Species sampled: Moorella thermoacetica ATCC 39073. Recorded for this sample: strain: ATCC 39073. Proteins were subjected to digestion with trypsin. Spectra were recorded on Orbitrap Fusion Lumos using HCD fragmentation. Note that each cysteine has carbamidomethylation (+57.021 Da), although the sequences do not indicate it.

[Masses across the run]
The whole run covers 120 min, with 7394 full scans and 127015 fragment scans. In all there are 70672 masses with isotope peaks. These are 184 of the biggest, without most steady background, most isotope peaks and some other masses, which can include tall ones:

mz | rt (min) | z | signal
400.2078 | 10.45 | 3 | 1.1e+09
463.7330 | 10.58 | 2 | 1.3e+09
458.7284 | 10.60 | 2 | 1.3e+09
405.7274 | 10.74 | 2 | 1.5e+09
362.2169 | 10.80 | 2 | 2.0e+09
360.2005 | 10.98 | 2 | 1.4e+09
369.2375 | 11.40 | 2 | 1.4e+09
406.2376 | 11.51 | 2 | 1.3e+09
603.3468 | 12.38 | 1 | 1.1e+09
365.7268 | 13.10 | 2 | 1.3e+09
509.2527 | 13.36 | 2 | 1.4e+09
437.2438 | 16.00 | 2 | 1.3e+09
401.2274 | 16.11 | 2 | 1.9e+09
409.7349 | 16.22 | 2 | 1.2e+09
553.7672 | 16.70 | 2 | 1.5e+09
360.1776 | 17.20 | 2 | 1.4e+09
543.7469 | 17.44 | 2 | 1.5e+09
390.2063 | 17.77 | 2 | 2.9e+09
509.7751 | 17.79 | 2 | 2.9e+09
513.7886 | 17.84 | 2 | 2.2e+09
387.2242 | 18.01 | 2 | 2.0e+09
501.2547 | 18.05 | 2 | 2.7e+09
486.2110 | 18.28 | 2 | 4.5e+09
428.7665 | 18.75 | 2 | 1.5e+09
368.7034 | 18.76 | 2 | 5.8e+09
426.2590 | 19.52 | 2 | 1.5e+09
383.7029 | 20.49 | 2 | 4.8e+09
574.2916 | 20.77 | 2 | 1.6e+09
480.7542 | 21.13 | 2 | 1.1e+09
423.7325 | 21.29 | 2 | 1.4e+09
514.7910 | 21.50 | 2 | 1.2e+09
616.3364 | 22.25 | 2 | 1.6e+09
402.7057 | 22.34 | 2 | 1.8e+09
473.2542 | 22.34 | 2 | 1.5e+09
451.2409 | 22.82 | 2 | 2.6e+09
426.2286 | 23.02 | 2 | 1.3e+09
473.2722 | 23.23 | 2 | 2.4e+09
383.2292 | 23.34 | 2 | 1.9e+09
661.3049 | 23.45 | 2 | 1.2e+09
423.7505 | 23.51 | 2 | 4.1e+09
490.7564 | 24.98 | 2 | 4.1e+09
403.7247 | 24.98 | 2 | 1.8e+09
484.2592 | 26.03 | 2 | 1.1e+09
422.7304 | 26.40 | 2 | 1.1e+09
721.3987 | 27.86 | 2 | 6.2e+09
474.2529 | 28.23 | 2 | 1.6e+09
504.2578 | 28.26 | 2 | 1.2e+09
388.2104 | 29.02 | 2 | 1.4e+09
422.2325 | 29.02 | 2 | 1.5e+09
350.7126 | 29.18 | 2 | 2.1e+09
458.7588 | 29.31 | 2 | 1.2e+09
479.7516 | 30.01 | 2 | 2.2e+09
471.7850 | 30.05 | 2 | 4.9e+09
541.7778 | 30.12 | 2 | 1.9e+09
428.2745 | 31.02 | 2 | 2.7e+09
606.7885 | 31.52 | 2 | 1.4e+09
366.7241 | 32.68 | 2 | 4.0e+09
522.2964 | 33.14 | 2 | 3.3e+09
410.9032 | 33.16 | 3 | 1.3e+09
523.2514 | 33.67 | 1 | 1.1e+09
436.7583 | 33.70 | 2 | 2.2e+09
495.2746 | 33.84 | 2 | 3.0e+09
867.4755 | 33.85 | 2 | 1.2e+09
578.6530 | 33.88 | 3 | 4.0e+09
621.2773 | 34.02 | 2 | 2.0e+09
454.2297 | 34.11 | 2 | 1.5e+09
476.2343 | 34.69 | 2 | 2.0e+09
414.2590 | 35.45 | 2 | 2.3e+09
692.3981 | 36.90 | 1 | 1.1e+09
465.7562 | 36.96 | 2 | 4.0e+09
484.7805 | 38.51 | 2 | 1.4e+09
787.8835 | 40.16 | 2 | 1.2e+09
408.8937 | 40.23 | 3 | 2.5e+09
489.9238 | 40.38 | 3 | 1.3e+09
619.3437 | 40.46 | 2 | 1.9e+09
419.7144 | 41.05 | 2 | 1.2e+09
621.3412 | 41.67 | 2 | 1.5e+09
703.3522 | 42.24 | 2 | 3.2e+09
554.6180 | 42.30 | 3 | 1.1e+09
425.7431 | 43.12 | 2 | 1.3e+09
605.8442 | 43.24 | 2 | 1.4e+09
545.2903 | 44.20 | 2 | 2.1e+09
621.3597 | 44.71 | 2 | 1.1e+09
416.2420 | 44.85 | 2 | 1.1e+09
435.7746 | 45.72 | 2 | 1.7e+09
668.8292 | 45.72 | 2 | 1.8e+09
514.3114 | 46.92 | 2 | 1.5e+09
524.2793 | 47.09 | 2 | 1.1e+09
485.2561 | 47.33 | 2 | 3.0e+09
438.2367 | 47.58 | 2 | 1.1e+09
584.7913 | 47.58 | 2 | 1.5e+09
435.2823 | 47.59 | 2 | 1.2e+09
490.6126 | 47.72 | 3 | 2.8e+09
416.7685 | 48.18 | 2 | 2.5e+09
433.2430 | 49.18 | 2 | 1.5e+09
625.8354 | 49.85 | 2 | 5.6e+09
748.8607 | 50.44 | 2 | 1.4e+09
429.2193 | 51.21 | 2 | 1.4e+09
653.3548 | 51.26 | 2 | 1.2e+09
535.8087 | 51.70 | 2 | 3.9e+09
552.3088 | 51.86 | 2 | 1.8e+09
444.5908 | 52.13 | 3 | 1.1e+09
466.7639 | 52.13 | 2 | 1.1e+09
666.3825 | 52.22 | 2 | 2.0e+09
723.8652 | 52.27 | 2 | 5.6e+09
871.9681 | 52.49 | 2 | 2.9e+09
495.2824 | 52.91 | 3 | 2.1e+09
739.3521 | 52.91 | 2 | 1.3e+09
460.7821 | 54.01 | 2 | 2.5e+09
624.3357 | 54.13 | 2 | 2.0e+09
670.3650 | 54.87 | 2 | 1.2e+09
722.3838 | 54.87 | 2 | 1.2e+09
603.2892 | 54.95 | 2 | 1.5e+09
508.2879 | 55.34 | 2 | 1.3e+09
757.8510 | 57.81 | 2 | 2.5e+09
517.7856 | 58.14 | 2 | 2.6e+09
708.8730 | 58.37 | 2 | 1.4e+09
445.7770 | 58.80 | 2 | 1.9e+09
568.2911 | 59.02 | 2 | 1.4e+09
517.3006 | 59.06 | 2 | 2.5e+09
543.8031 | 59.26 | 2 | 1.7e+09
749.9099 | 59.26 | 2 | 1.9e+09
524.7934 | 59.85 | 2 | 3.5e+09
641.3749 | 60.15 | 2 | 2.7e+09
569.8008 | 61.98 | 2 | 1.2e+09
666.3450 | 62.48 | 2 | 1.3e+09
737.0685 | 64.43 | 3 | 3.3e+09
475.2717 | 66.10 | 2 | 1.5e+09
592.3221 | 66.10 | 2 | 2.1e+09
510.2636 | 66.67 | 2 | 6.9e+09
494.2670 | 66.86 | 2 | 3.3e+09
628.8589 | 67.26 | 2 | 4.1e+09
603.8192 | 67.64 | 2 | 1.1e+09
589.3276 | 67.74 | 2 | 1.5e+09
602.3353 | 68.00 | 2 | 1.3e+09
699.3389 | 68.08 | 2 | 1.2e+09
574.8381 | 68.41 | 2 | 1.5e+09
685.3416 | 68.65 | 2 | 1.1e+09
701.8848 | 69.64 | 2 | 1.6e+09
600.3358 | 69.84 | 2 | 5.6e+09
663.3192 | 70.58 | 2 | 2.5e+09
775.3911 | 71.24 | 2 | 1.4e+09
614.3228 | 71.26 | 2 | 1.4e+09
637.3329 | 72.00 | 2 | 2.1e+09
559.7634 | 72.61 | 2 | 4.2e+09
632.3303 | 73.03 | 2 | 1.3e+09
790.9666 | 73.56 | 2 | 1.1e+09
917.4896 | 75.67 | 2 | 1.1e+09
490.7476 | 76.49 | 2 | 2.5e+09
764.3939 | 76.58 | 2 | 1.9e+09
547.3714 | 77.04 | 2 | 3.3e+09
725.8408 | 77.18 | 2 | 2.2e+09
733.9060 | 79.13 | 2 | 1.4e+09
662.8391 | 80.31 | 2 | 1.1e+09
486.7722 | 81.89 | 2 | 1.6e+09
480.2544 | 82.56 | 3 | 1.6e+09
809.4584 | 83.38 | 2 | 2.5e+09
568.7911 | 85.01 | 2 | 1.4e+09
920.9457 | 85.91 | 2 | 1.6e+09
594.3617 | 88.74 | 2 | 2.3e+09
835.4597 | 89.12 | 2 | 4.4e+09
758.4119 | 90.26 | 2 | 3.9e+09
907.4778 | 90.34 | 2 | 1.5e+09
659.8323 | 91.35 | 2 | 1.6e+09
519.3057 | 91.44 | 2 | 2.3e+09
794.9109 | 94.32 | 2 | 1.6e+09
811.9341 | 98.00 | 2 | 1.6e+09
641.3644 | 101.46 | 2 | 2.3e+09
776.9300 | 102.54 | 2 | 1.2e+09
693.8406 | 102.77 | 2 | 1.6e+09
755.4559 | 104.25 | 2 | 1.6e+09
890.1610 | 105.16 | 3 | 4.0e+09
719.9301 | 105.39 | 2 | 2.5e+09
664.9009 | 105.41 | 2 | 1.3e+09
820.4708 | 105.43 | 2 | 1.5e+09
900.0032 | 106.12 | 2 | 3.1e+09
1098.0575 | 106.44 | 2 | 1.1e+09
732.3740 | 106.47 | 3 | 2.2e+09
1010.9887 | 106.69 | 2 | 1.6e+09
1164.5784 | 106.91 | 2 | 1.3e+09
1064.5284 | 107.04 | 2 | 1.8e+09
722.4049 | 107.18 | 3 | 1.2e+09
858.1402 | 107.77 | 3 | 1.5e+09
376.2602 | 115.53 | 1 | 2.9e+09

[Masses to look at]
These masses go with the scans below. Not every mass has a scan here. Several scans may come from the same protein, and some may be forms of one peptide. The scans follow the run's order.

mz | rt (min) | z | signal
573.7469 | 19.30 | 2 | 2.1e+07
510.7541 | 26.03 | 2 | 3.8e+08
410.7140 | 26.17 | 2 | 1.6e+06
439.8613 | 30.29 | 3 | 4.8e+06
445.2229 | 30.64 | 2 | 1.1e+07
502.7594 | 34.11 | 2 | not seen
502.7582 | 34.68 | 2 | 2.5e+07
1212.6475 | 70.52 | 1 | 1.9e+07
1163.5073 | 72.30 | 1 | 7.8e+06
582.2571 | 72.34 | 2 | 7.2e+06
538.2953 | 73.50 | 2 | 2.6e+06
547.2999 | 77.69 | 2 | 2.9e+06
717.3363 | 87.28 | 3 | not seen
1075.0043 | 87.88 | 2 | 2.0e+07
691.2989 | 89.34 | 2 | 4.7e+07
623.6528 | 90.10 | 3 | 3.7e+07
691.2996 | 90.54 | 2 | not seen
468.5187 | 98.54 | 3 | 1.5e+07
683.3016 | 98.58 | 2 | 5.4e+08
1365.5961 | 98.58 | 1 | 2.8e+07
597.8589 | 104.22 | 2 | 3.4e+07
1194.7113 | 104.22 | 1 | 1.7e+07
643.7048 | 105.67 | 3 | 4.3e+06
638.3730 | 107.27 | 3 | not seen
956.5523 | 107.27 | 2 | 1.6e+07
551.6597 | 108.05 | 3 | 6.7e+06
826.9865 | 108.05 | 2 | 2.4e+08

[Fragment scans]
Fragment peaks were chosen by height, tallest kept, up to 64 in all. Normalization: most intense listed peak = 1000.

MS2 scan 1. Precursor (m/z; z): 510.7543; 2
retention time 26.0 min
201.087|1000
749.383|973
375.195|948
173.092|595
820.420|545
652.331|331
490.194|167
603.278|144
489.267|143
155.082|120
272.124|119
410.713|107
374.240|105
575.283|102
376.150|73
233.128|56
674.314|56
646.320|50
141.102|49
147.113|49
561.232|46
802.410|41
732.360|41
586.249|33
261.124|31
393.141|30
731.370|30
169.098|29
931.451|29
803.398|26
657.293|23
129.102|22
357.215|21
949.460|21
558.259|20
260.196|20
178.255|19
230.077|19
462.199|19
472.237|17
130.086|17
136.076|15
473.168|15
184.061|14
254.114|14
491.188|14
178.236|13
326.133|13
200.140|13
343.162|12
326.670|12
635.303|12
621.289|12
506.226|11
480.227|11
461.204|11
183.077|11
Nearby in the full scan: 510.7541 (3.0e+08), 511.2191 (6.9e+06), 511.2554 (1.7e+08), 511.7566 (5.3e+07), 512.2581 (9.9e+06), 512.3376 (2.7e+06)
Peak labels: y1 = 147.113; y2 = 260.196; y3 = 374.240; y4 = 489.267; y5 = 652.331; y5(2+) = 326.670; y6 = 749.383; y6(2+) = 375.195; y7 = 820.420; y7(2+) = 410.713; y8 = 949.460; b2 = 201.087; b3 = 272.124; y1-H2O = 129.102; y1-NH3 = 130.086; y3-NH3 = 357.215; y4-NH3 = 472.237; y5-NH3 = 635.303; y6-H2O = 731.370; y6-NH3 = 732.360; y7-H2O = 802.410; y7-NH3 = 803.398; y8-H2O = 931.451; b2-H2O = 183.077; b3-H2O = 254.114; a2 = 173.092; internal AP-CO = 141.102; internal AP = 169.098; internal DN = 230.077; internal PY-CO = 233.128; internal PY = 261.124; internal DNI = 343.162; internal PYD = 376.150; internal YDN = 393.141; internal EAPY = 461.204; internal PYDN = 490.194; internal YDNI = 506.226; internal PYDNI = 603.278; immonium Y = 136.076
Proposed sequence: AEAPYDNIK (confidence 99%)
From: Dissimilatory sulfite reductase alpha subunit (Moth_1601, Q2RI32)

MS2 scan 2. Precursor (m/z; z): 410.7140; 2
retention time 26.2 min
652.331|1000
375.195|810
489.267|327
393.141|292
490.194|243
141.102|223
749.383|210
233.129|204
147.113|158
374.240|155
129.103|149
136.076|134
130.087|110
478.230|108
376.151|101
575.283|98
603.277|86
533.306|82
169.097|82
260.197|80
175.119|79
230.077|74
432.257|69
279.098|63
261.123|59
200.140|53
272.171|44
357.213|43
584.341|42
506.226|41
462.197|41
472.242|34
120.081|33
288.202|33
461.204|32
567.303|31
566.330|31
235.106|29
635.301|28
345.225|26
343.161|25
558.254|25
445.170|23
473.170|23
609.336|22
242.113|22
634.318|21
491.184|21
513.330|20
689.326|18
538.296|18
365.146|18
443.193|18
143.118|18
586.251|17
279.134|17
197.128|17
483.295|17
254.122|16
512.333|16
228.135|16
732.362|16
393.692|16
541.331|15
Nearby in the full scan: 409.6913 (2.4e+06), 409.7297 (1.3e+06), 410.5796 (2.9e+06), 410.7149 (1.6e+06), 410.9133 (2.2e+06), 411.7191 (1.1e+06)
Against scan 1, the neutral mass is about 200.08 Da lighter. The peaks in common include scan 1's y1, y2, y3, y4, y5, y6 and y6(2+).
Peak labels: y1 = 147.113; y2 = 260.197; y3 = 374.240; y4 = 489.267; y5 = 652.331; y6 = 749.383; y6(2+) = 375.195; b2 = 169.097; y1-H2O = 129.103; y1-NH3 = 130.087; y3-NH3 = 357.213; y4-NH3 = 472.242; y5-H2O = 634.318; y5-NH3 = 635.301; y6-NH3 = 732.362; a2 = 141.102; internal NI-CO = 200.140; internal NI = 228.135; internal DN = 230.077; internal PY-CO = 233.129; internal PY = 261.123; internal YD = 279.098; internal DNI = 343.161; internal PYD = 376.151; internal YDN = 393.141; internal PYDN = 490.194; internal YDNI = 506.226; internal PYDNI = 603.277; immonium Y = 136.076
Proposed sequence: APYDNIK (confidence 99%)
From: Dissimilatory sulfite reductase alpha subunit (Moth_1601, Q2RI32)

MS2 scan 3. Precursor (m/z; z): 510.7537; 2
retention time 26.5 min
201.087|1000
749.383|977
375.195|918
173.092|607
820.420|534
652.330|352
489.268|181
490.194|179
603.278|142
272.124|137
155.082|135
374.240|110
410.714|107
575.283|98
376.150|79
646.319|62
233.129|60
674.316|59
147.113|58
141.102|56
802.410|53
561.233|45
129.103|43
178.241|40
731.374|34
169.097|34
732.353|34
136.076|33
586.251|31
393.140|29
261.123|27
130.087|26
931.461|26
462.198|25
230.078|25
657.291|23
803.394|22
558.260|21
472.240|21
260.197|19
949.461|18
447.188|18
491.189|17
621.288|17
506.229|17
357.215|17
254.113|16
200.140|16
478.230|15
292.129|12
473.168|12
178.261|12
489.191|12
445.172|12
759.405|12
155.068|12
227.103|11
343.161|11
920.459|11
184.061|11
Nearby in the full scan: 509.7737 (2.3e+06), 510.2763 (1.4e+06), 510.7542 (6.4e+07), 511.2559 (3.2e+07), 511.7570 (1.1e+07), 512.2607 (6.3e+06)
The same precursor as scan 1 and at about the same time. Shared peaks include scan 1's y3, y4, y5, y6, y6(2+), y7, y7(2+) and y8.
Peak labels: y1 = 147.113; y2 = 260.197; y3 = 374.240; y4 = 489.268; y5 = 652.330; y6 = 749.383; y6(2+) = 375.195; y7 = 820.420; y7(2+) = 410.714; y8 = 949.461; b2 = 201.087; b3 = 272.124; y1-H2O = 129.103; y1-NH3 = 130.087; y3-NH3 = 357.215; y4-NH3 = 472.240; y6-H2O = 731.374; y6-NH3 = 732.353; y7-H2O = 802.410; y7-NH3 = 803.394; y8-H2O = 931.461; b3-H2O = 254.113; a2 = 173.092; internal AP-CO = 141.102; internal AP = 169.097; internal DN = 230.078; internal PY-CO = 233.129; internal PY = 261.123; internal DNI = 343.161; internal PYD = 376.150; internal YDN = 393.140; internal APYD = 447.188; internal PYDN = 490.194; internal PYDNI = 603.278; immonium Y = 136.076
Proposed sequence: AEAPYDNIK (confidence 99%)
From: Dissimilatory sulfite reductase alpha subunit (Moth_1601, Q2RI32)

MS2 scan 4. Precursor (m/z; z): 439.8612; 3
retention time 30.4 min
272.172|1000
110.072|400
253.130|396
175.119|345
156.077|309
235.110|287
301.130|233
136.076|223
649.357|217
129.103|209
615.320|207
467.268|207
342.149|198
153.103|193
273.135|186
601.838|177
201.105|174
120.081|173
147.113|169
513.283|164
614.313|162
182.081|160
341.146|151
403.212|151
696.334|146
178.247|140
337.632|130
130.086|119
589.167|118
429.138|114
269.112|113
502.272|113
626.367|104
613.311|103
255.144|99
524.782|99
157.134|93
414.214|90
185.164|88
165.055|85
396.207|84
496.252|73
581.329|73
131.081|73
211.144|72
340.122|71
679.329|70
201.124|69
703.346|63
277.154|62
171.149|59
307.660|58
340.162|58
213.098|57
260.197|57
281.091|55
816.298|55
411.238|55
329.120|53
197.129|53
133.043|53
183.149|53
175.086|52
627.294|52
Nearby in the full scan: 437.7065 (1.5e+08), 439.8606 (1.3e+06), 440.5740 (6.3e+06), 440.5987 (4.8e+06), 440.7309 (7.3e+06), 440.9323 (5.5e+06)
Peak labels: y1 = 175.119; y2 = 272.172; y3 = 403.212; b3 = 429.138; b4 = 589.167; b6 = 816.298; y2-NH3 = 255.144; a1 = 133.043; immonium H = 110.072
Proposed sequence: CMHCINVMPR (confidence 99%)
From: Dissimilatory sulfite reductase alpha subunit (Moth_1601, Q2RI32)

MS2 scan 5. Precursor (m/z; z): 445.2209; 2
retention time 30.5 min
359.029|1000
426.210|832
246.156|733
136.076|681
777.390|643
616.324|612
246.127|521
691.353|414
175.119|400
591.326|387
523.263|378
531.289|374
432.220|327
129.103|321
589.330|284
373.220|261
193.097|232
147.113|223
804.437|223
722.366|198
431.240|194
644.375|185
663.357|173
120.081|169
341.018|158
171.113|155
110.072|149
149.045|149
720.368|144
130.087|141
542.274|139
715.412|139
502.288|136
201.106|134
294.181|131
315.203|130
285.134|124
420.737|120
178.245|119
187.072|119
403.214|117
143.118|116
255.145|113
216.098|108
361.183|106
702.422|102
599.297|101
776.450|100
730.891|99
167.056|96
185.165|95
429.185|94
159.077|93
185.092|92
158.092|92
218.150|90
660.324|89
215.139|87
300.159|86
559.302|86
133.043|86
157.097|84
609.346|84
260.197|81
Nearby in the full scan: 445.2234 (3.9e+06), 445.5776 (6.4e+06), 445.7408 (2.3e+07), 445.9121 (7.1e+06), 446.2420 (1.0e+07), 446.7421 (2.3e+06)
Peak labels: y1 = 175.119; y3 = 403.214; y4 = 502.288; y5 = 616.324; y1-NH3 = 158.092; y2-NH3 = 255.145; y5-NH3 = 599.297; a1 = 133.043; a2 = 246.127
Proposed sequence: CINVMPR (confidence 80%)
From: Dissimilatory sulfite reductase alpha subunit (Moth_1601, Q2RI32), if the peptide is right

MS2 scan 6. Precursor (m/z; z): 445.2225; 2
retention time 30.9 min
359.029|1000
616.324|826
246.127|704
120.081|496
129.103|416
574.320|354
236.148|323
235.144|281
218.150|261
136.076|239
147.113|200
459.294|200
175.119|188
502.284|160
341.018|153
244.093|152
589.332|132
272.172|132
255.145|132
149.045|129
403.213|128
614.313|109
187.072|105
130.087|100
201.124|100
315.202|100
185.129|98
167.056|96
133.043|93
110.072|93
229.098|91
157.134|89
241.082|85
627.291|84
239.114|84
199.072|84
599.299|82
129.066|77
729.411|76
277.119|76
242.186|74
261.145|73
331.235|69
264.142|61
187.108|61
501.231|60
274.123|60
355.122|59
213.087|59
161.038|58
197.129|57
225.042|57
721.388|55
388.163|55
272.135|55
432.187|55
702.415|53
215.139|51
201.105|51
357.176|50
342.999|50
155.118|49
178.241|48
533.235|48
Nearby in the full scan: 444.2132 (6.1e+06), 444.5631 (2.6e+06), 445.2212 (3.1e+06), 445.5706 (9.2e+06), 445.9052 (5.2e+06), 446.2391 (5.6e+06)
Compared with scan 4, this peptide measures about 428.13 Da lighter. The peaks in common include scan 4's y1, y2 and y3. Moved by the same mass: that scan's b6 to 388.163 (b3 here).
Peak labels: y1 = 175.119; y2 = 272.172; y3 = 403.213; y4 = 502.284; y5 = 616.324; y6 = 729.411; b2 = 274.123; b3 = 388.163; y2-NH3 = 255.145; y5-NH3 = 599.299; a1 = 133.043; a2 = 246.127
Proposed sequence: CINVMPR (confidence 99%)
From: Dissimilatory sulfite reductase alpha subunit (Moth_1601, Q2RI32)

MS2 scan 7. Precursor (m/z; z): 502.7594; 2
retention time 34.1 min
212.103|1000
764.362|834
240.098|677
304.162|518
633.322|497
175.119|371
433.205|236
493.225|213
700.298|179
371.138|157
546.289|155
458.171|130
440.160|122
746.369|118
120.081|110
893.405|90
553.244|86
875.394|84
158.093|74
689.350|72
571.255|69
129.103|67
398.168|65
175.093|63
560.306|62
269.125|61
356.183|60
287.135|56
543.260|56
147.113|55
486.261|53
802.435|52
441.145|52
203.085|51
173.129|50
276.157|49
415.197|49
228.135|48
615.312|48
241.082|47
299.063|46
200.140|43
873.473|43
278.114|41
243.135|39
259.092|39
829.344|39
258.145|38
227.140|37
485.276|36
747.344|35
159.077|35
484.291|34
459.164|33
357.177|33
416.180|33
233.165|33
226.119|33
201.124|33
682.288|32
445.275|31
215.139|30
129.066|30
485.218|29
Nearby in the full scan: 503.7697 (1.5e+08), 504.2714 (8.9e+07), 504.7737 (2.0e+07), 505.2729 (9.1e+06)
Peak labels: y1 = 147.113; y4 = 445.275; y5 = 560.306; y6 = 689.350; y7 = 802.435; y8 = 873.473; b2 = 203.085; y1-H2O = 129.103; a2 = 175.093
Proposed sequence: MALEDGQLK (confidence 90%)
From: Dissimilatory sulfite reductase alpha subunit (Moth_1601, Q2RI32)

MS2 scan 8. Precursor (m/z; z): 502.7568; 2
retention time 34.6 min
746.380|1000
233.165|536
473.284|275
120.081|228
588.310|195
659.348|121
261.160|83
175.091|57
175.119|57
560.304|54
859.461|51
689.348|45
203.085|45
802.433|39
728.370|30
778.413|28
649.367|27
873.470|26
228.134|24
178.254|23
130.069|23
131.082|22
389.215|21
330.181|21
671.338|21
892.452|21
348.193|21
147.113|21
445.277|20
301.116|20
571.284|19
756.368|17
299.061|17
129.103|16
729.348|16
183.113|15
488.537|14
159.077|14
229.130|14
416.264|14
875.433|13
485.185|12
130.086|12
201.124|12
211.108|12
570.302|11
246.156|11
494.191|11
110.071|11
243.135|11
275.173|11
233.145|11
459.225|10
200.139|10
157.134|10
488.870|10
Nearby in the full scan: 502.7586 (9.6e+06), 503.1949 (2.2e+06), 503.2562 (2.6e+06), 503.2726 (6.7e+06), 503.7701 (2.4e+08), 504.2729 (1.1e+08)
Same precursor as scan 7 and at about the same time. Recurring here: scan 7's b2, y1, y4, y5, y6, y7 and y8.
Peak labels: y1 = 147.113; y4 = 445.277; y5 = 560.304; y6 = 689.348; y7 = 802.433; y8 = 873.470; b2 = 203.085; y1-H2O = 129.103; y1-NH3 = 130.086; y6-H2O = 671.338; a2 = 175.091
Proposed sequence: MALEDGQLK (confidence 90%)
From: Dissimilatory sulfite reductase alpha subunit (Moth_1601, Q2RI32)

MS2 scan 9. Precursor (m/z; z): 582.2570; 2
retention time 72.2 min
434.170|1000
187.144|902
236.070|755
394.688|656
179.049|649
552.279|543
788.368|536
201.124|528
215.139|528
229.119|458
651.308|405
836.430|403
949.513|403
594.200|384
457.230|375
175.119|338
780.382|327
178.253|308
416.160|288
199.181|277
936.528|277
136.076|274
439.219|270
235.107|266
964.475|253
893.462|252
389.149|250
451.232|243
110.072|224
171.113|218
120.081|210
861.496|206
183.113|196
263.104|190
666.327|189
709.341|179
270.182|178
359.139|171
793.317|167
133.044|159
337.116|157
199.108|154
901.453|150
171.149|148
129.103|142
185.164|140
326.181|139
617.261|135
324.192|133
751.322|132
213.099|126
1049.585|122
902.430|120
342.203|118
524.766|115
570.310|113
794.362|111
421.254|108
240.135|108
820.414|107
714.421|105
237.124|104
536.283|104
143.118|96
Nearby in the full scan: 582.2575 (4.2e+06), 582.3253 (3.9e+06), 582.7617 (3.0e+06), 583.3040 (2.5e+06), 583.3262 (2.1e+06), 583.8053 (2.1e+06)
Peak labels: y1 = 179.049; y2 = 236.070; y3 = 337.116; y4 = 434.170; y5 = 594.200; b2 = 229.119; b3 = 342.203; b4 = 457.230; b5 = 570.310; y4-H2O = 416.160; b3-H2O = 324.192; b4-H2O = 439.219; a2 = 201.124; internal CPT = 359.139; internal DLC = 389.149; immonium C(cam) = 133.044
Proposed sequence: EVIDLCPTGC (confidence 99%)
From: Dissimilatory sulfite reductase alpha subunit (Moth_1601, Q2RI32)

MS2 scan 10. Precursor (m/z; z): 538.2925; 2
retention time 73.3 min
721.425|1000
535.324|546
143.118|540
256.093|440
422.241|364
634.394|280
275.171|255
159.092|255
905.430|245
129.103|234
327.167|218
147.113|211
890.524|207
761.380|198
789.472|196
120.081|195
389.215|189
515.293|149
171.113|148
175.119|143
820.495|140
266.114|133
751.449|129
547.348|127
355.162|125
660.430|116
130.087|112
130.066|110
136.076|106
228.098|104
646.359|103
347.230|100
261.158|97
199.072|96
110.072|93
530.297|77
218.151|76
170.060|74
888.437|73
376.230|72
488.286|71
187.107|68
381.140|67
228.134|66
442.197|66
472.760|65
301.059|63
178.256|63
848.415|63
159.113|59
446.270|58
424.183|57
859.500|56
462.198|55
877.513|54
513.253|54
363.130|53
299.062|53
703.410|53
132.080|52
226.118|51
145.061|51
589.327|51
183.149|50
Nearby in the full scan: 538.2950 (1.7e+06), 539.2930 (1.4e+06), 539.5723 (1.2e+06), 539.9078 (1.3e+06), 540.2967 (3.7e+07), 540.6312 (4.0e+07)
Peak labels: y1 = 147.113; y2 = 218.151; y3 = 275.171; y4 = 422.241; y5 = 535.324; y6 = 634.394; y7 = 721.425; y8 = 820.495; y9 = 877.513; b2 = 199.072; b3 = 256.093; b4 = 355.162; b5 = 442.197; y1-H2O = 129.103; y1-NH3 = 130.087; y7-H2O = 703.410; y9-H2O = 859.500; b5-H2O = 424.183; a3 = 228.098; a4 = 327.167; internal VS-CO = 159.113; internal VS = 187.107; internal LF = 261.158; immonium F = 120.081
Proposed sequence: DT(-18.01)GVSVLFGAK (confidence 45%); D(-18.01)TGVSVLFGAK (confidence 45%)
Positional isomers that this scan does not fully resolve.
From: Dissimilatory sulfite reductase alpha subunit (Moth_1601, Q2RI32)

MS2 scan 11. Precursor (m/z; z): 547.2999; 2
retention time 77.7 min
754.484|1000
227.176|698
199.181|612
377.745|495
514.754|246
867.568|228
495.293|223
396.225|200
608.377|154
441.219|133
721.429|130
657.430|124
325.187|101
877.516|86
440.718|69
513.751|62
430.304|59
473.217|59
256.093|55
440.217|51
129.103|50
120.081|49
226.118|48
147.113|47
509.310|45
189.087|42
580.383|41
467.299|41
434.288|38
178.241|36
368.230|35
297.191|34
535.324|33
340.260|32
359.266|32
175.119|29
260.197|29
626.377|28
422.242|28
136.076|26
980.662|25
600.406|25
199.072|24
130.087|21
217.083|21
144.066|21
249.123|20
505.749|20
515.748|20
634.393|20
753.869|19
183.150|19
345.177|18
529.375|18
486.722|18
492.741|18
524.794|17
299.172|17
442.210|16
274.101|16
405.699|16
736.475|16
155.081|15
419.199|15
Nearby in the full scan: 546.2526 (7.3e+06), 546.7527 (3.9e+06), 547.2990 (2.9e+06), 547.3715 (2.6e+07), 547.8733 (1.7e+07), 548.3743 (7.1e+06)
Peak labels: y1 = 147.113; y4 = 422.242; y5 = 535.324; y6 = 634.393; y7 = 721.429; y9 = 877.516; b2 = 217.083; b3 = 274.101; y1-H2O = 129.103; y1-NH3 = 130.087; b2-H2O = 199.072; b3-H2O = 256.093; a2 = 189.087; immonium F = 120.081
Proposed sequence: DTGVSVLFGAK (confidence 90%)
From: Dissimilatory sulfite reductase alpha subunit (Moth_1601, Q2RI32)
Probable co-eluting peptide: IIIPGAVAVLK, charge 2, m/z 547.37; its peaks: b2 = 227.176; y2 = 260.197; b3 = 340.260; y3 = 359.266; y4 = 430.304; y5 = 529.375; y6 = 600.406; y7 = 657.430; y8 = 754.484; y9 = 867.568

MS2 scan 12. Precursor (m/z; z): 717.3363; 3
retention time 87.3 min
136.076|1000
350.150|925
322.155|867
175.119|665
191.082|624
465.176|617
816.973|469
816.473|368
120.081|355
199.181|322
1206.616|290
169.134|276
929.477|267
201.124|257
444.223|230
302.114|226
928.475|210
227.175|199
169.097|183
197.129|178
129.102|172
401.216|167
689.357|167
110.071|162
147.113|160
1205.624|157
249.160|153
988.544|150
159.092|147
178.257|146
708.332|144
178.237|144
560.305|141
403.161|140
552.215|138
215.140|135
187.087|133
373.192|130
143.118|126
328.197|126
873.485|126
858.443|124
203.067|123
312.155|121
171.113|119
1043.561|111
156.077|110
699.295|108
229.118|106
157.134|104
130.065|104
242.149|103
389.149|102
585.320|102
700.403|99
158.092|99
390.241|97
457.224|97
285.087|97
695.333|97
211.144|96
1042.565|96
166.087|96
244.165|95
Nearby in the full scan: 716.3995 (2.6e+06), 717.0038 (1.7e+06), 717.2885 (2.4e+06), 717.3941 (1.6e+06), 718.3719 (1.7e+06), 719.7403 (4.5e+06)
Peak labels: y1 = 147.113; y5 = 560.305; y6 = 689.357; b2 = 229.118; b4 = 457.224; y1-H2O = 129.102; a2 = 201.124
Proposed sequence: EVIDLCPTGCMALEDGQLK picked at isotope +1 (confidence 55%)
From: Dissimilatory sulfite reductase alpha subunit (Moth_1601, Q2RI32), if the peptide is right

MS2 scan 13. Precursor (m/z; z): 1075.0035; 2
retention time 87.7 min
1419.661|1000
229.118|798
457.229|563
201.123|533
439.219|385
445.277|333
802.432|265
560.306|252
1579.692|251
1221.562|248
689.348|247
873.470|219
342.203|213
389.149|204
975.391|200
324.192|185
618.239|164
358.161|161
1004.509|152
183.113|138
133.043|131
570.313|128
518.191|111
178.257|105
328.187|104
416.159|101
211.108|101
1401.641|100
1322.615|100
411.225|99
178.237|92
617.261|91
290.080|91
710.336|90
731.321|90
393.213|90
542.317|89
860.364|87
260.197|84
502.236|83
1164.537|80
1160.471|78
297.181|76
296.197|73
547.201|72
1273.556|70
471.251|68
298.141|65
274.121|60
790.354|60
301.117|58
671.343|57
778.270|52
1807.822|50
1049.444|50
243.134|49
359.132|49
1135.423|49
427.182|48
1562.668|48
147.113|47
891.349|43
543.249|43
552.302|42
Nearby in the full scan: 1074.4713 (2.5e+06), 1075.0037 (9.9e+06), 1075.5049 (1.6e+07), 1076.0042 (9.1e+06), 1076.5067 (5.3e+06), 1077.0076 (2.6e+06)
Relative to scan 9, this peptide measures about 985.49 Da heavier. Shared peaks include scan 9's b2, b3, b4 and b5. Shifted by that mass: that scan's y1 to 1164.537 (y10 here), y2 to 1221.562 (y11 here), y3 to 1322.615 (y12 here), y4 to 1419.661 (y13 here), y5 to 1579.692 (y14 here).
Peak labels: y1 = 147.113; y2 = 260.197; y4 = 445.277; y5 = 560.306; y6 = 689.348; y7 = 802.432; y8 = 873.470; y9 = 1004.509; y10 = 1164.537; y11 = 1221.562; y12 = 1322.615; y13 = 1419.661; y13(2+) = 710.336; y14 = 1579.692; y14(2+) = 790.354; b2 = 229.118; b3 = 342.203; b4 = 457.229; b5 = 570.313; y6-H2O = 671.343; y13-H2O = 1401.641; y14-NH3 = 1562.668; b2-H2O = 211.108; b3-H2O = 324.192; b4-H2O = 439.219; b5-H2O = 552.302; a2 = 201.123; a5 = 542.317; internal LE = 243.134; internal LC = 274.121; internal DGQ = 301.117; internal VID = 328.187; internal LED = 358.161; internal DLC = 389.149; internal CPTG = 416.159; internal IDLC = 502.236; internal PTGCM = 547.201; internal PTGCMA = 618.239; immonium C(cam) = 133.043
Proposed sequence: EVIDLCPTGCMALEDGQLK (confidence 99%)
From: Dissimilatory sulfite reductase alpha subunit (Moth_1601, Q2RI32)

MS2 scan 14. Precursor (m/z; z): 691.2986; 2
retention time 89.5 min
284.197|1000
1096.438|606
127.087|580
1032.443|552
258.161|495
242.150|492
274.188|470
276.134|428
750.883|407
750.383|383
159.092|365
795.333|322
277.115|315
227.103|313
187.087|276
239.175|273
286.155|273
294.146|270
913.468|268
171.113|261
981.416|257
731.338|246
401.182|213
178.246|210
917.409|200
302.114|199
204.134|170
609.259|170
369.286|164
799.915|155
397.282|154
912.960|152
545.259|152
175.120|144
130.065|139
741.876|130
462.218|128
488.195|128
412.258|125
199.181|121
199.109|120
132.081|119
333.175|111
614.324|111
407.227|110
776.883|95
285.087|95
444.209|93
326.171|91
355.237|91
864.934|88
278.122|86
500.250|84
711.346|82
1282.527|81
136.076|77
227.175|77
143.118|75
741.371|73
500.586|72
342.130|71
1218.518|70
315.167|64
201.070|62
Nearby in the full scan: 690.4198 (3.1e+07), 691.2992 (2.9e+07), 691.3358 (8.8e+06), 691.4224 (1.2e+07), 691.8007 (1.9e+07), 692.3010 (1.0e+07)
Peak labels: y2 = 204.134; y3 = 333.175; y4 = 462.218; y5 = 609.259; y6 = 795.333; y7 = 981.416; y8 = 1096.438; y9 = 1282.527; b2 = 286.155; b3 = 401.182; y3-H2O = 315.167; y4-H2O = 444.209; y5-CH4SO = 545.259; y6-CH4SO = 731.338; y8-CH4SO = 1032.443; y9-CH4SO = 1218.518; a2 = 258.161; internal WDW = 488.195; immonium W = 159.092
Proposed sequence: VWDWWM(+15.99)EEGK (confidence 99%)
From: Dissimilatory sulfite reductase alpha subunit (Moth_1601, Q2RI32)

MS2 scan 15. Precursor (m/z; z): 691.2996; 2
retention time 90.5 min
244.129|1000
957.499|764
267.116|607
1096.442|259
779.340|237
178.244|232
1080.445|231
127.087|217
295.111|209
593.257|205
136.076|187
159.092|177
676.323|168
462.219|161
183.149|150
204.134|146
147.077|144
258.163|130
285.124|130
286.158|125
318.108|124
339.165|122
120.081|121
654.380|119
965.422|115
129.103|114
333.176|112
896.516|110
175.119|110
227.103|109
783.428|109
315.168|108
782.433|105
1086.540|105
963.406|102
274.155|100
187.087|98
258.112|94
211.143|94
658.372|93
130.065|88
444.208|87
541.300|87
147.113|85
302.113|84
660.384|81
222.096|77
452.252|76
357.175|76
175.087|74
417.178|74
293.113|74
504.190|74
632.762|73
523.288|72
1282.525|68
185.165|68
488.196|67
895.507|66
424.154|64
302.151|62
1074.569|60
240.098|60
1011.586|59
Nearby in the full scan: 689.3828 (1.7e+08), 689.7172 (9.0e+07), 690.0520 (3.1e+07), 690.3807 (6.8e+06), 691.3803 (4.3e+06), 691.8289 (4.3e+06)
Same precursor as scan 14. A modification may sit on another residue here, which would move the fragments between the two sites. Shared peaks include scan 14's y2, y3, y4 and y9.
Peak labels: y1 = 147.113; y2 = 204.134; y3 = 333.176; y4 = 462.219; y5 = 593.257; y6 = 779.340; y7 = 965.422; y8 = 1080.445; y9 = 1282.525; b2 = 302.151; b3 = 417.178; y1-H2O = 129.103; y3-H2O = 315.168; y4-H2O = 444.208; y9-H2O(2+) = 632.762; a2 = 274.155; internal DWW = 488.196; internal W(+15.99)DW = 504.190; immonium W = 159.092
Proposed sequence: VW(+15.99)DWWMEEGK (confidence 99%)
From: Dissimilatory sulfite reductase alpha subunit (Moth_1601, Q2RI32)

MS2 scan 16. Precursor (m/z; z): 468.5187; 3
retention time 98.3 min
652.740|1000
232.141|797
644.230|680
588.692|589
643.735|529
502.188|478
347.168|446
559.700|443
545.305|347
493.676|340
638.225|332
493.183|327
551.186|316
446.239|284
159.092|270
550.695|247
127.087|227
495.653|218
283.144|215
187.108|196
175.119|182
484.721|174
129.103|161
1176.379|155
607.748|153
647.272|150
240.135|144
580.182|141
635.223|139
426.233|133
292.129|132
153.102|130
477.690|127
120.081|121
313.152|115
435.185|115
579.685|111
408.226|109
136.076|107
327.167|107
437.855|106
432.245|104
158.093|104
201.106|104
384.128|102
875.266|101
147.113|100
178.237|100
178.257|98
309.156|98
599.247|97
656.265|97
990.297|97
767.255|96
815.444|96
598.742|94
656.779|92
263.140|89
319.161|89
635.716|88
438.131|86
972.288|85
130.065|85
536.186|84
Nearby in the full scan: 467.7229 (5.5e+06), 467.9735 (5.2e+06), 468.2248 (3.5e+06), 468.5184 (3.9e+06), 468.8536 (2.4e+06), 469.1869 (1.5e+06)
Peak labels: -
Proposed sequence: no reliable match

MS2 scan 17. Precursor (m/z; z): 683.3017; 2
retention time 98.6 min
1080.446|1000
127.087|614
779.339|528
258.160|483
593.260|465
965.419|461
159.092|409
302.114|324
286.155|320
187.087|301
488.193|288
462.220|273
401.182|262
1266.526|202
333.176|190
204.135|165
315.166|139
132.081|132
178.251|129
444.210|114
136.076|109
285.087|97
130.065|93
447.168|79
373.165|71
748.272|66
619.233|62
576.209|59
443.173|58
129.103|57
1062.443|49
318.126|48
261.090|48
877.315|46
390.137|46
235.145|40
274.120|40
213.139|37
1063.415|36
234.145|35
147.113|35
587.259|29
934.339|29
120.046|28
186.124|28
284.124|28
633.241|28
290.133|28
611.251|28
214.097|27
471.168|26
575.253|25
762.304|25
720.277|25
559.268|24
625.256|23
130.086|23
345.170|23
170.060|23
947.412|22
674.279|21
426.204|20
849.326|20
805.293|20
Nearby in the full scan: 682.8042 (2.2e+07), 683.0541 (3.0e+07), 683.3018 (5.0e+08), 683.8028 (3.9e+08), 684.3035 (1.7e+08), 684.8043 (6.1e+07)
Compared with scan 14, the neutral mass is about 15.99 Da lighter. The peaks in common include scan 14's b2, b3, y2, y3 and y4. Shifted by that mass: scan 14's y5 to 593.260, y6 to 779.339, y7 to 965.419, y8 to 1080.446, y9 to 1266.526.
Peak labels: y1 = 147.113; y2 = 204.135; y3 = 333.176; y4 = 462.220; y5 = 593.260; y6 = 779.339; y7 = 965.419; y8 = 1080.446; y9 = 1266.526; b2 = 286.155; b3 = 401.182; b4 = 587.259; y1-H2O = 129.103; y1-NH3 = 130.086; y2-H2O = 186.124; y3-H2O = 315.166; y4-H2O = 444.210; y5-H2O = 575.253; y7-H2O = 947.412; y8-H2O = 1062.443; y8-NH3 = 1063.415; y9-NH3(2+) = 625.256; a2 = 258.160; a4 = 559.268; internal ME = 261.090; internal WD-CO = 274.120; internal WM-CO = 290.133; internal WD = 302.114; internal WM = 318.126; internal WW-CO = 345.170; internal WW = 373.165; internal WME = 447.168; internal WDW = 488.193; internal WMEE = 576.209; internal DWWM = 619.233; immonium W = 159.092
Proposed sequence: VWDWWMEEGK (confidence 99%)
From: Dissimilatory sulfite reductase alpha subunit (Moth_1601, Q2RI32)

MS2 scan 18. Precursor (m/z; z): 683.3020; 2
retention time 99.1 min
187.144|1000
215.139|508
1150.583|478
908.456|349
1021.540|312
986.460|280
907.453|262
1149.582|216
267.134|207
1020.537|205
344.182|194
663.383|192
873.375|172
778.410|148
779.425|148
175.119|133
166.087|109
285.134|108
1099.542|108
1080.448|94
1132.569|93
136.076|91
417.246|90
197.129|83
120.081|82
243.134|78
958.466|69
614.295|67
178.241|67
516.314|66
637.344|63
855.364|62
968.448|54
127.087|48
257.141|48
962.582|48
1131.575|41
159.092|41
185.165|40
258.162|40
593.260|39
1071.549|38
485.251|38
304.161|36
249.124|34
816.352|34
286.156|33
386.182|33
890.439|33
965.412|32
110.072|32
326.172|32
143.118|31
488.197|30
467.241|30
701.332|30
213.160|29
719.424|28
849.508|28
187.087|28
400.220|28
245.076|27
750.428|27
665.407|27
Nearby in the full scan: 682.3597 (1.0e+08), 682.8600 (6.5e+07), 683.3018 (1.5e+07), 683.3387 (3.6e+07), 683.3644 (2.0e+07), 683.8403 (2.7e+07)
Same precursor as scan 17. Recurring here: scan 17's b2, y5, y7 and y8.
Peak labels: y5 = 593.260; y7 = 965.412; y8 = 1080.448; b2 = 286.156; a2 = 258.162; immonium W = 159.092
Proposed sequence: VWDWWMEEGK (confidence 90%)
From: Dissimilatory sulfite reductase alpha subunit (Moth_1601, Q2RI32)
Probable co-eluting peptide: TLEIEDFVLER, charge 2, m/z 682.36; its peaks: y1 = 175.119; b2 = 215.139; y2 = 304.161; b3 = 344.182; y3 = 417.246; y4 = 516.314; y5 = 663.383; b6 = 701.332; y6 = 778.410; y7 = 907.453; y8 = 1020.537; y9 = 1149.582

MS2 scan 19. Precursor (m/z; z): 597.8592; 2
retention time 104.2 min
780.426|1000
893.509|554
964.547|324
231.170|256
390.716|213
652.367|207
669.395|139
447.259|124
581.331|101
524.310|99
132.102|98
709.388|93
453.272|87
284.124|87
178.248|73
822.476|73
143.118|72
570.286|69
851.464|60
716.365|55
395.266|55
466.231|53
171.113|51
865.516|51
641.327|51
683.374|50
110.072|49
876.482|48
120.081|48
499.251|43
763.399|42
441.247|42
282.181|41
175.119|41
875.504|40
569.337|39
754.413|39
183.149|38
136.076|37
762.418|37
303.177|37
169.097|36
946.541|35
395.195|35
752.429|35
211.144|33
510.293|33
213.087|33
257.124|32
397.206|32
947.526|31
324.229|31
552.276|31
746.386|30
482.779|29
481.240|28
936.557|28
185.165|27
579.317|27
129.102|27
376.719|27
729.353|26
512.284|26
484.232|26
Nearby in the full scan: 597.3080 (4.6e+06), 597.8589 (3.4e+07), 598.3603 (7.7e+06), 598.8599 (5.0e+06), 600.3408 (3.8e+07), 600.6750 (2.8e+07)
Peak labels: y1 = 132.102; y2 = 231.170; b2 = 169.097; b3 = 282.181; b4 = 395.266; b5 = 524.310; b6 = 581.331; b7 = 652.367; b8 = 780.426; b9 = 893.509; b10 = 964.547; b8-H2O = 762.418; b8-NH3 = 763.399; b9-H2O = 875.504; b9-NH3 = 876.482; b10-H2O = 946.541; b10-NH3 = 947.526; a8 = 752.429; a9 = 865.516; a10 = 936.557; internal AV-CO = 143.118; internal AV = 171.113; internal PI-CO = 183.149; internal PI = 211.144; internal GAQ = 257.124; internal PIL = 324.229; internal PILE = 453.272; internal PILEG = 510.293
Proposed sequence: APILEGAQLAVL (confidence 98%)
From: Dissimilatory sulfite reductase alpha subunit (Moth_1601, Q2RI32)

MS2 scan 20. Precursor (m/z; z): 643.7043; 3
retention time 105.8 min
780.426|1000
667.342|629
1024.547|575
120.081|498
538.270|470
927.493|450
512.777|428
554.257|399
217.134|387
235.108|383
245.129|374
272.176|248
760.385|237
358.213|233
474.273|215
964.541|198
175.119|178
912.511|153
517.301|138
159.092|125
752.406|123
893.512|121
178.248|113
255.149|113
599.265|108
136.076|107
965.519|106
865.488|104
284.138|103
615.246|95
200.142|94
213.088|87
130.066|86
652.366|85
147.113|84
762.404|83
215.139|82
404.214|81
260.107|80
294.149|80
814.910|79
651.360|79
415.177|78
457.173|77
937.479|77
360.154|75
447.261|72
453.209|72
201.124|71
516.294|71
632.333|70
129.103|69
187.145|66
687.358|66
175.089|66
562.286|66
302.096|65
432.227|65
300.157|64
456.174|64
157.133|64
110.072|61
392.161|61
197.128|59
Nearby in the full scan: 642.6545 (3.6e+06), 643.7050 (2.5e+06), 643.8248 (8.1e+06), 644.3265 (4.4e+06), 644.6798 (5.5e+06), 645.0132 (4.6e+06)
Peak labels: y1 = 147.113; y2 = 294.149; y4 = 538.270; y5 = 651.360; y6 = 752.406; y7 = 865.488; b7 = 652.366; b8 = 780.426; b9 = 893.512; b10 = 964.541; y1-H2O = 129.103; y8-NH3(2+) = 474.273; internal LEG = 300.157; internal IPF = 358.213; immonium F = 120.081
Proposed sequence: APILEGAQLAVLTIPFM(+15.99)K picked at isotope +1 (confidence 99%)
From: Dissimilatory sulfite reductase alpha subunit (Moth_1601, Q2RI32)

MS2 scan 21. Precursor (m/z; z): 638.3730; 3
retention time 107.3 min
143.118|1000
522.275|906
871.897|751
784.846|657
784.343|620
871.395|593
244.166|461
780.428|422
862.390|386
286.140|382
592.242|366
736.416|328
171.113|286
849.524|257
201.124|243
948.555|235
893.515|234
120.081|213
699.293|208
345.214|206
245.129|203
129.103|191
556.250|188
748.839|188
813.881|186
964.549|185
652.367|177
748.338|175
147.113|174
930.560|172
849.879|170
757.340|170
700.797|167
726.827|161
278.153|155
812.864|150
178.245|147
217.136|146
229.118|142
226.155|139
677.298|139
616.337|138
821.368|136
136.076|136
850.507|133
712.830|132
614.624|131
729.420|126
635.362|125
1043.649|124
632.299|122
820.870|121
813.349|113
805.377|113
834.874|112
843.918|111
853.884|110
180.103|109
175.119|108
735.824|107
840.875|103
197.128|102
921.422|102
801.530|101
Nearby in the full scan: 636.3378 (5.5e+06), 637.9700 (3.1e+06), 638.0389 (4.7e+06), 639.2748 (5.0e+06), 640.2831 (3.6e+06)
Peak labels: y1 = 147.113; y2 = 278.153; y4 = 522.275; y5 = 635.362; y6 = 736.416; y8 = 948.555; b7 = 652.367; b8 = 780.428; b9 = 893.515; b10 = 964.549; y1-H2O = 129.103; y8-H2O = 930.560; immonium F = 120.081
Proposed sequence: APILEGAQLAVLTIPFMK picked at isotope +1 (confidence 99%)
From: Dissimilatory sulfite reductase alpha subunit (Moth_1601, Q2RI32)

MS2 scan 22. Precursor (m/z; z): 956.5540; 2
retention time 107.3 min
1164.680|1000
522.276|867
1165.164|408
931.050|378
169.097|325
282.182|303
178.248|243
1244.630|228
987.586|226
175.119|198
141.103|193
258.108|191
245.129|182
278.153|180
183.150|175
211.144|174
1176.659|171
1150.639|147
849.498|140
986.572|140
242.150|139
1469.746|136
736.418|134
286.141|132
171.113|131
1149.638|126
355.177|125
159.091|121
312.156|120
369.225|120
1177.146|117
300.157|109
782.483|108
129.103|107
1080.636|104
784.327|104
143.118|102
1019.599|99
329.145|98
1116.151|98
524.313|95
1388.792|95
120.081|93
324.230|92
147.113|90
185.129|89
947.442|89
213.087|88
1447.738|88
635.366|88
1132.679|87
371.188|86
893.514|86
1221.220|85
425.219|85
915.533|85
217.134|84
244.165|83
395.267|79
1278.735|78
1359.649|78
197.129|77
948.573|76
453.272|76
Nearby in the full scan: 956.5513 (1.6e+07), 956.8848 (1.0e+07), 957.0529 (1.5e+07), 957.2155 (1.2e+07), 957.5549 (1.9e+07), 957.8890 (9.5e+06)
Compared with scan 19, this peptide measures about 717.39 Da heavier. The peaks in common include scan 19's b2, b3, b4, b5 and b9. Shifted by that mass: that scan's y1 to 849.498 (y7 here), y2 to 948.573 (y8 here).
Peak labels: y1 = 147.113; y2 = 278.153; y3 = 425.219; y4 = 522.276; y5 = 635.366; y6 = 736.418; y7 = 849.498; y8 = 948.573; y9 = 1019.599; y10 = 1132.679; y13 = 1388.792; b2 = 169.097; b3 = 282.182; b4 = 395.267; b5 = 524.313; b9 = 893.514; y1-H2O = 129.103; a2 = 141.103; internal EGA = 258.108; internal LEG = 300.157; internal PIL = 324.230; internal PILE = 453.272; immonium F = 120.081
Proposed sequence: APILEGAQLAVLTIPFMK (confidence 99%)
From: Dissimilatory sulfite reductase alpha subunit (Moth_1601, Q2RI32)

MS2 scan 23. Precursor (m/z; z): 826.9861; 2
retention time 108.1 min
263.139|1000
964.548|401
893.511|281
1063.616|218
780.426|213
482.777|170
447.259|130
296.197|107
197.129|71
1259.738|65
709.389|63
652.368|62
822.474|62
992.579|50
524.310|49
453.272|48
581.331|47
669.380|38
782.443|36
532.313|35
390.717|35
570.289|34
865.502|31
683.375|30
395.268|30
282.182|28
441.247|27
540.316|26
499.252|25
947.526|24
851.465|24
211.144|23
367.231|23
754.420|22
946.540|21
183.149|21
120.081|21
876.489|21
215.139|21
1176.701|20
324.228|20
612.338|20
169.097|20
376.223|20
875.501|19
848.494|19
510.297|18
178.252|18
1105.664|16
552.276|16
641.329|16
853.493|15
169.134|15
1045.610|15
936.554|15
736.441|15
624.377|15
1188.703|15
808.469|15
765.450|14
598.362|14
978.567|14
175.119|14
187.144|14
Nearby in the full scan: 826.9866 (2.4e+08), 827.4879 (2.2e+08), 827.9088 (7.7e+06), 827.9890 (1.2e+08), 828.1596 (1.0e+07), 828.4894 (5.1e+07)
Compared with scan 22, the neutral mass is about 259.14 Da lighter. Shared peaks include scan 22's b2, b3, b4, b5 and b9. Moved by the same mass: scan 22's y4 to 263.139 (y2 here), y5 to 376.223 (y3 here).
Peak labels: y2 = 263.139; y3 = 376.223; b2 = 169.097; b3 = 282.182; b4 = 395.268; b5 = 524.310; b6 = 581.331; b7 = 652.368; b8 = 780.426; b9 = 893.511; b10 = 964.548; b11 = 1063.616; b12 = 1176.701; b9-H2O = 875.501; b9-NH3 = 876.489; b10-H2O = 946.540; b10-NH3 = 947.526; b11-H2O = 1045.610; b13-H2O = 1259.738; a7 = 624.377; a10 = 936.554; internal PI-CO = 183.149; internal LT-CO = 187.144; internal LT-H2O = 197.129; internal PI = 211.144; internal LT = 215.139; internal PIL = 324.228; internal PILE = 453.272; internal PILEG = 510.297; immonium F = 120.081
Proposed sequence: APILEGAQLAVLTIPF (confidence 99%)
From: Dissimilatory sulfite reductase alpha subunit (Moth_1601, Q2RI32)

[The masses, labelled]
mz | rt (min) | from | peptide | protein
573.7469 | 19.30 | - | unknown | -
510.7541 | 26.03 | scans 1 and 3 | AEAPYDNIK | Dissimilatory sulfite reductase alpha subunit (Q2RI32)
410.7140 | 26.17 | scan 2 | APYDNIK | Dissimilatory sulfite reductase alpha subunit (Q2RI32)
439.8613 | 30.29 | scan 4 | CMHCINVMPR | Dissimilatory sulfite reductase alpha subunit (Q2RI32)
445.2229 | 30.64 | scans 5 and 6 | CINVMPR | Dissimilatory sulfite reductase alpha subunit (Q2RI32)
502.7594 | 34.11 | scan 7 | MALEDGQLK | Dissimilatory sulfite reductase alpha subunit (Q2RI32)
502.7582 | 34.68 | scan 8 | MALEDGQLK | Dissimilatory sulfite reductase alpha subunit (Q2RI32)
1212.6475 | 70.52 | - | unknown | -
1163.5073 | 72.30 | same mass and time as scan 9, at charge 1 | EVIDLCPTGC | Dissimilatory sulfite reductase alpha subunit (Q2RI32)
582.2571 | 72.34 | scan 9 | EVIDLCPTGC | Dissimilatory sulfite reductase alpha subunit (Q2RI32)
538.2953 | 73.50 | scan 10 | DT(-18.01)GVSVLFGAK (site uncertain) | Dissimilatory sulfite reductase alpha subunit (Q2RI32)
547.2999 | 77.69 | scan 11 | DTGVSVLFGAK | Dissimilatory sulfite reductase alpha subunit (Q2RI32)
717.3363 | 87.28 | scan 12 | EVIDLCPTGCMALEDGQLK picked at isotope +1 (uncertain) | Dissimilatory sulfite reductase alpha subunit (Q2RI32), if the peptide is right
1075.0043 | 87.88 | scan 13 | EVIDLCPTGCMALEDGQLK | Dissimilatory sulfite reductase alpha subunit (Q2RI32)
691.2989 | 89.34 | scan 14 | VWDWWM(+15.99)EEGK | Dissimilatory sulfite reductase alpha subunit (Q2RI32)
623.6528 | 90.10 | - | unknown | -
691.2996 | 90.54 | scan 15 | VW(+15.99)DWWMEEGK | Dissimilatory sulfite reductase alpha subunit (Q2RI32)
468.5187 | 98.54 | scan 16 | unknown | -
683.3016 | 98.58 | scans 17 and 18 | VWDWWMEEGK | Dissimilatory sulfite reductase alpha subunit (Q2RI32)
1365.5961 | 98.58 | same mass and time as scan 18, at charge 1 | VWDWWMEEGK | Dissimilatory sulfite reductase alpha subunit (Q2RI32)
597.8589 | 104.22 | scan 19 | APILEGAQLAVL | Dissimilatory sulfite reductase alpha subunit (Q2RI32)
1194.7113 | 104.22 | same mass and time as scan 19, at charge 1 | APILEGAQLAVL | Dissimilatory sulfite reductase alpha subunit (Q2RI32)
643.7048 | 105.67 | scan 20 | APILEGAQLAVLTIPFM(+15.99)K picked at isotope +1 | Dissimilatory sulfite reductase alpha subunit (Q2RI32)
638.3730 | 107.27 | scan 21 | APILEGAQLAVLTIPFMK picked at isotope +1 | Dissimilatory sulfite reductase alpha subunit (Q2RI32)
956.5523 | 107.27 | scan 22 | APILEGAQLAVLTIPFMK | Dissimilatory sulfite reductase alpha subunit (Q2RI32)
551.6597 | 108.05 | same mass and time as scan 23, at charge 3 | APILEGAQLAVLTIPF | Dissimilatory sulfite reductase alpha subunit (Q2RI32)
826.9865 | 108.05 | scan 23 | APILEGAQLAVLTIPF | Dissimilatory sulfite reductase alpha subunit (Q2RI32)

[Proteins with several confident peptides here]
- Scans 1, 2, 3, 4, 6, 7, 8, 9, 10, 11, 13, 14, 15, 17, 18, 19, 20, 21, 22 and 23: 12 peptides of Dissimilatory sulfite reductase alpha subunit (Moth_1601, Q2RI32). These scans cover residues 314-332, 341-350, 357-394 and 400-409 of its 472 residues. Scans 5 and 12 may belong here too.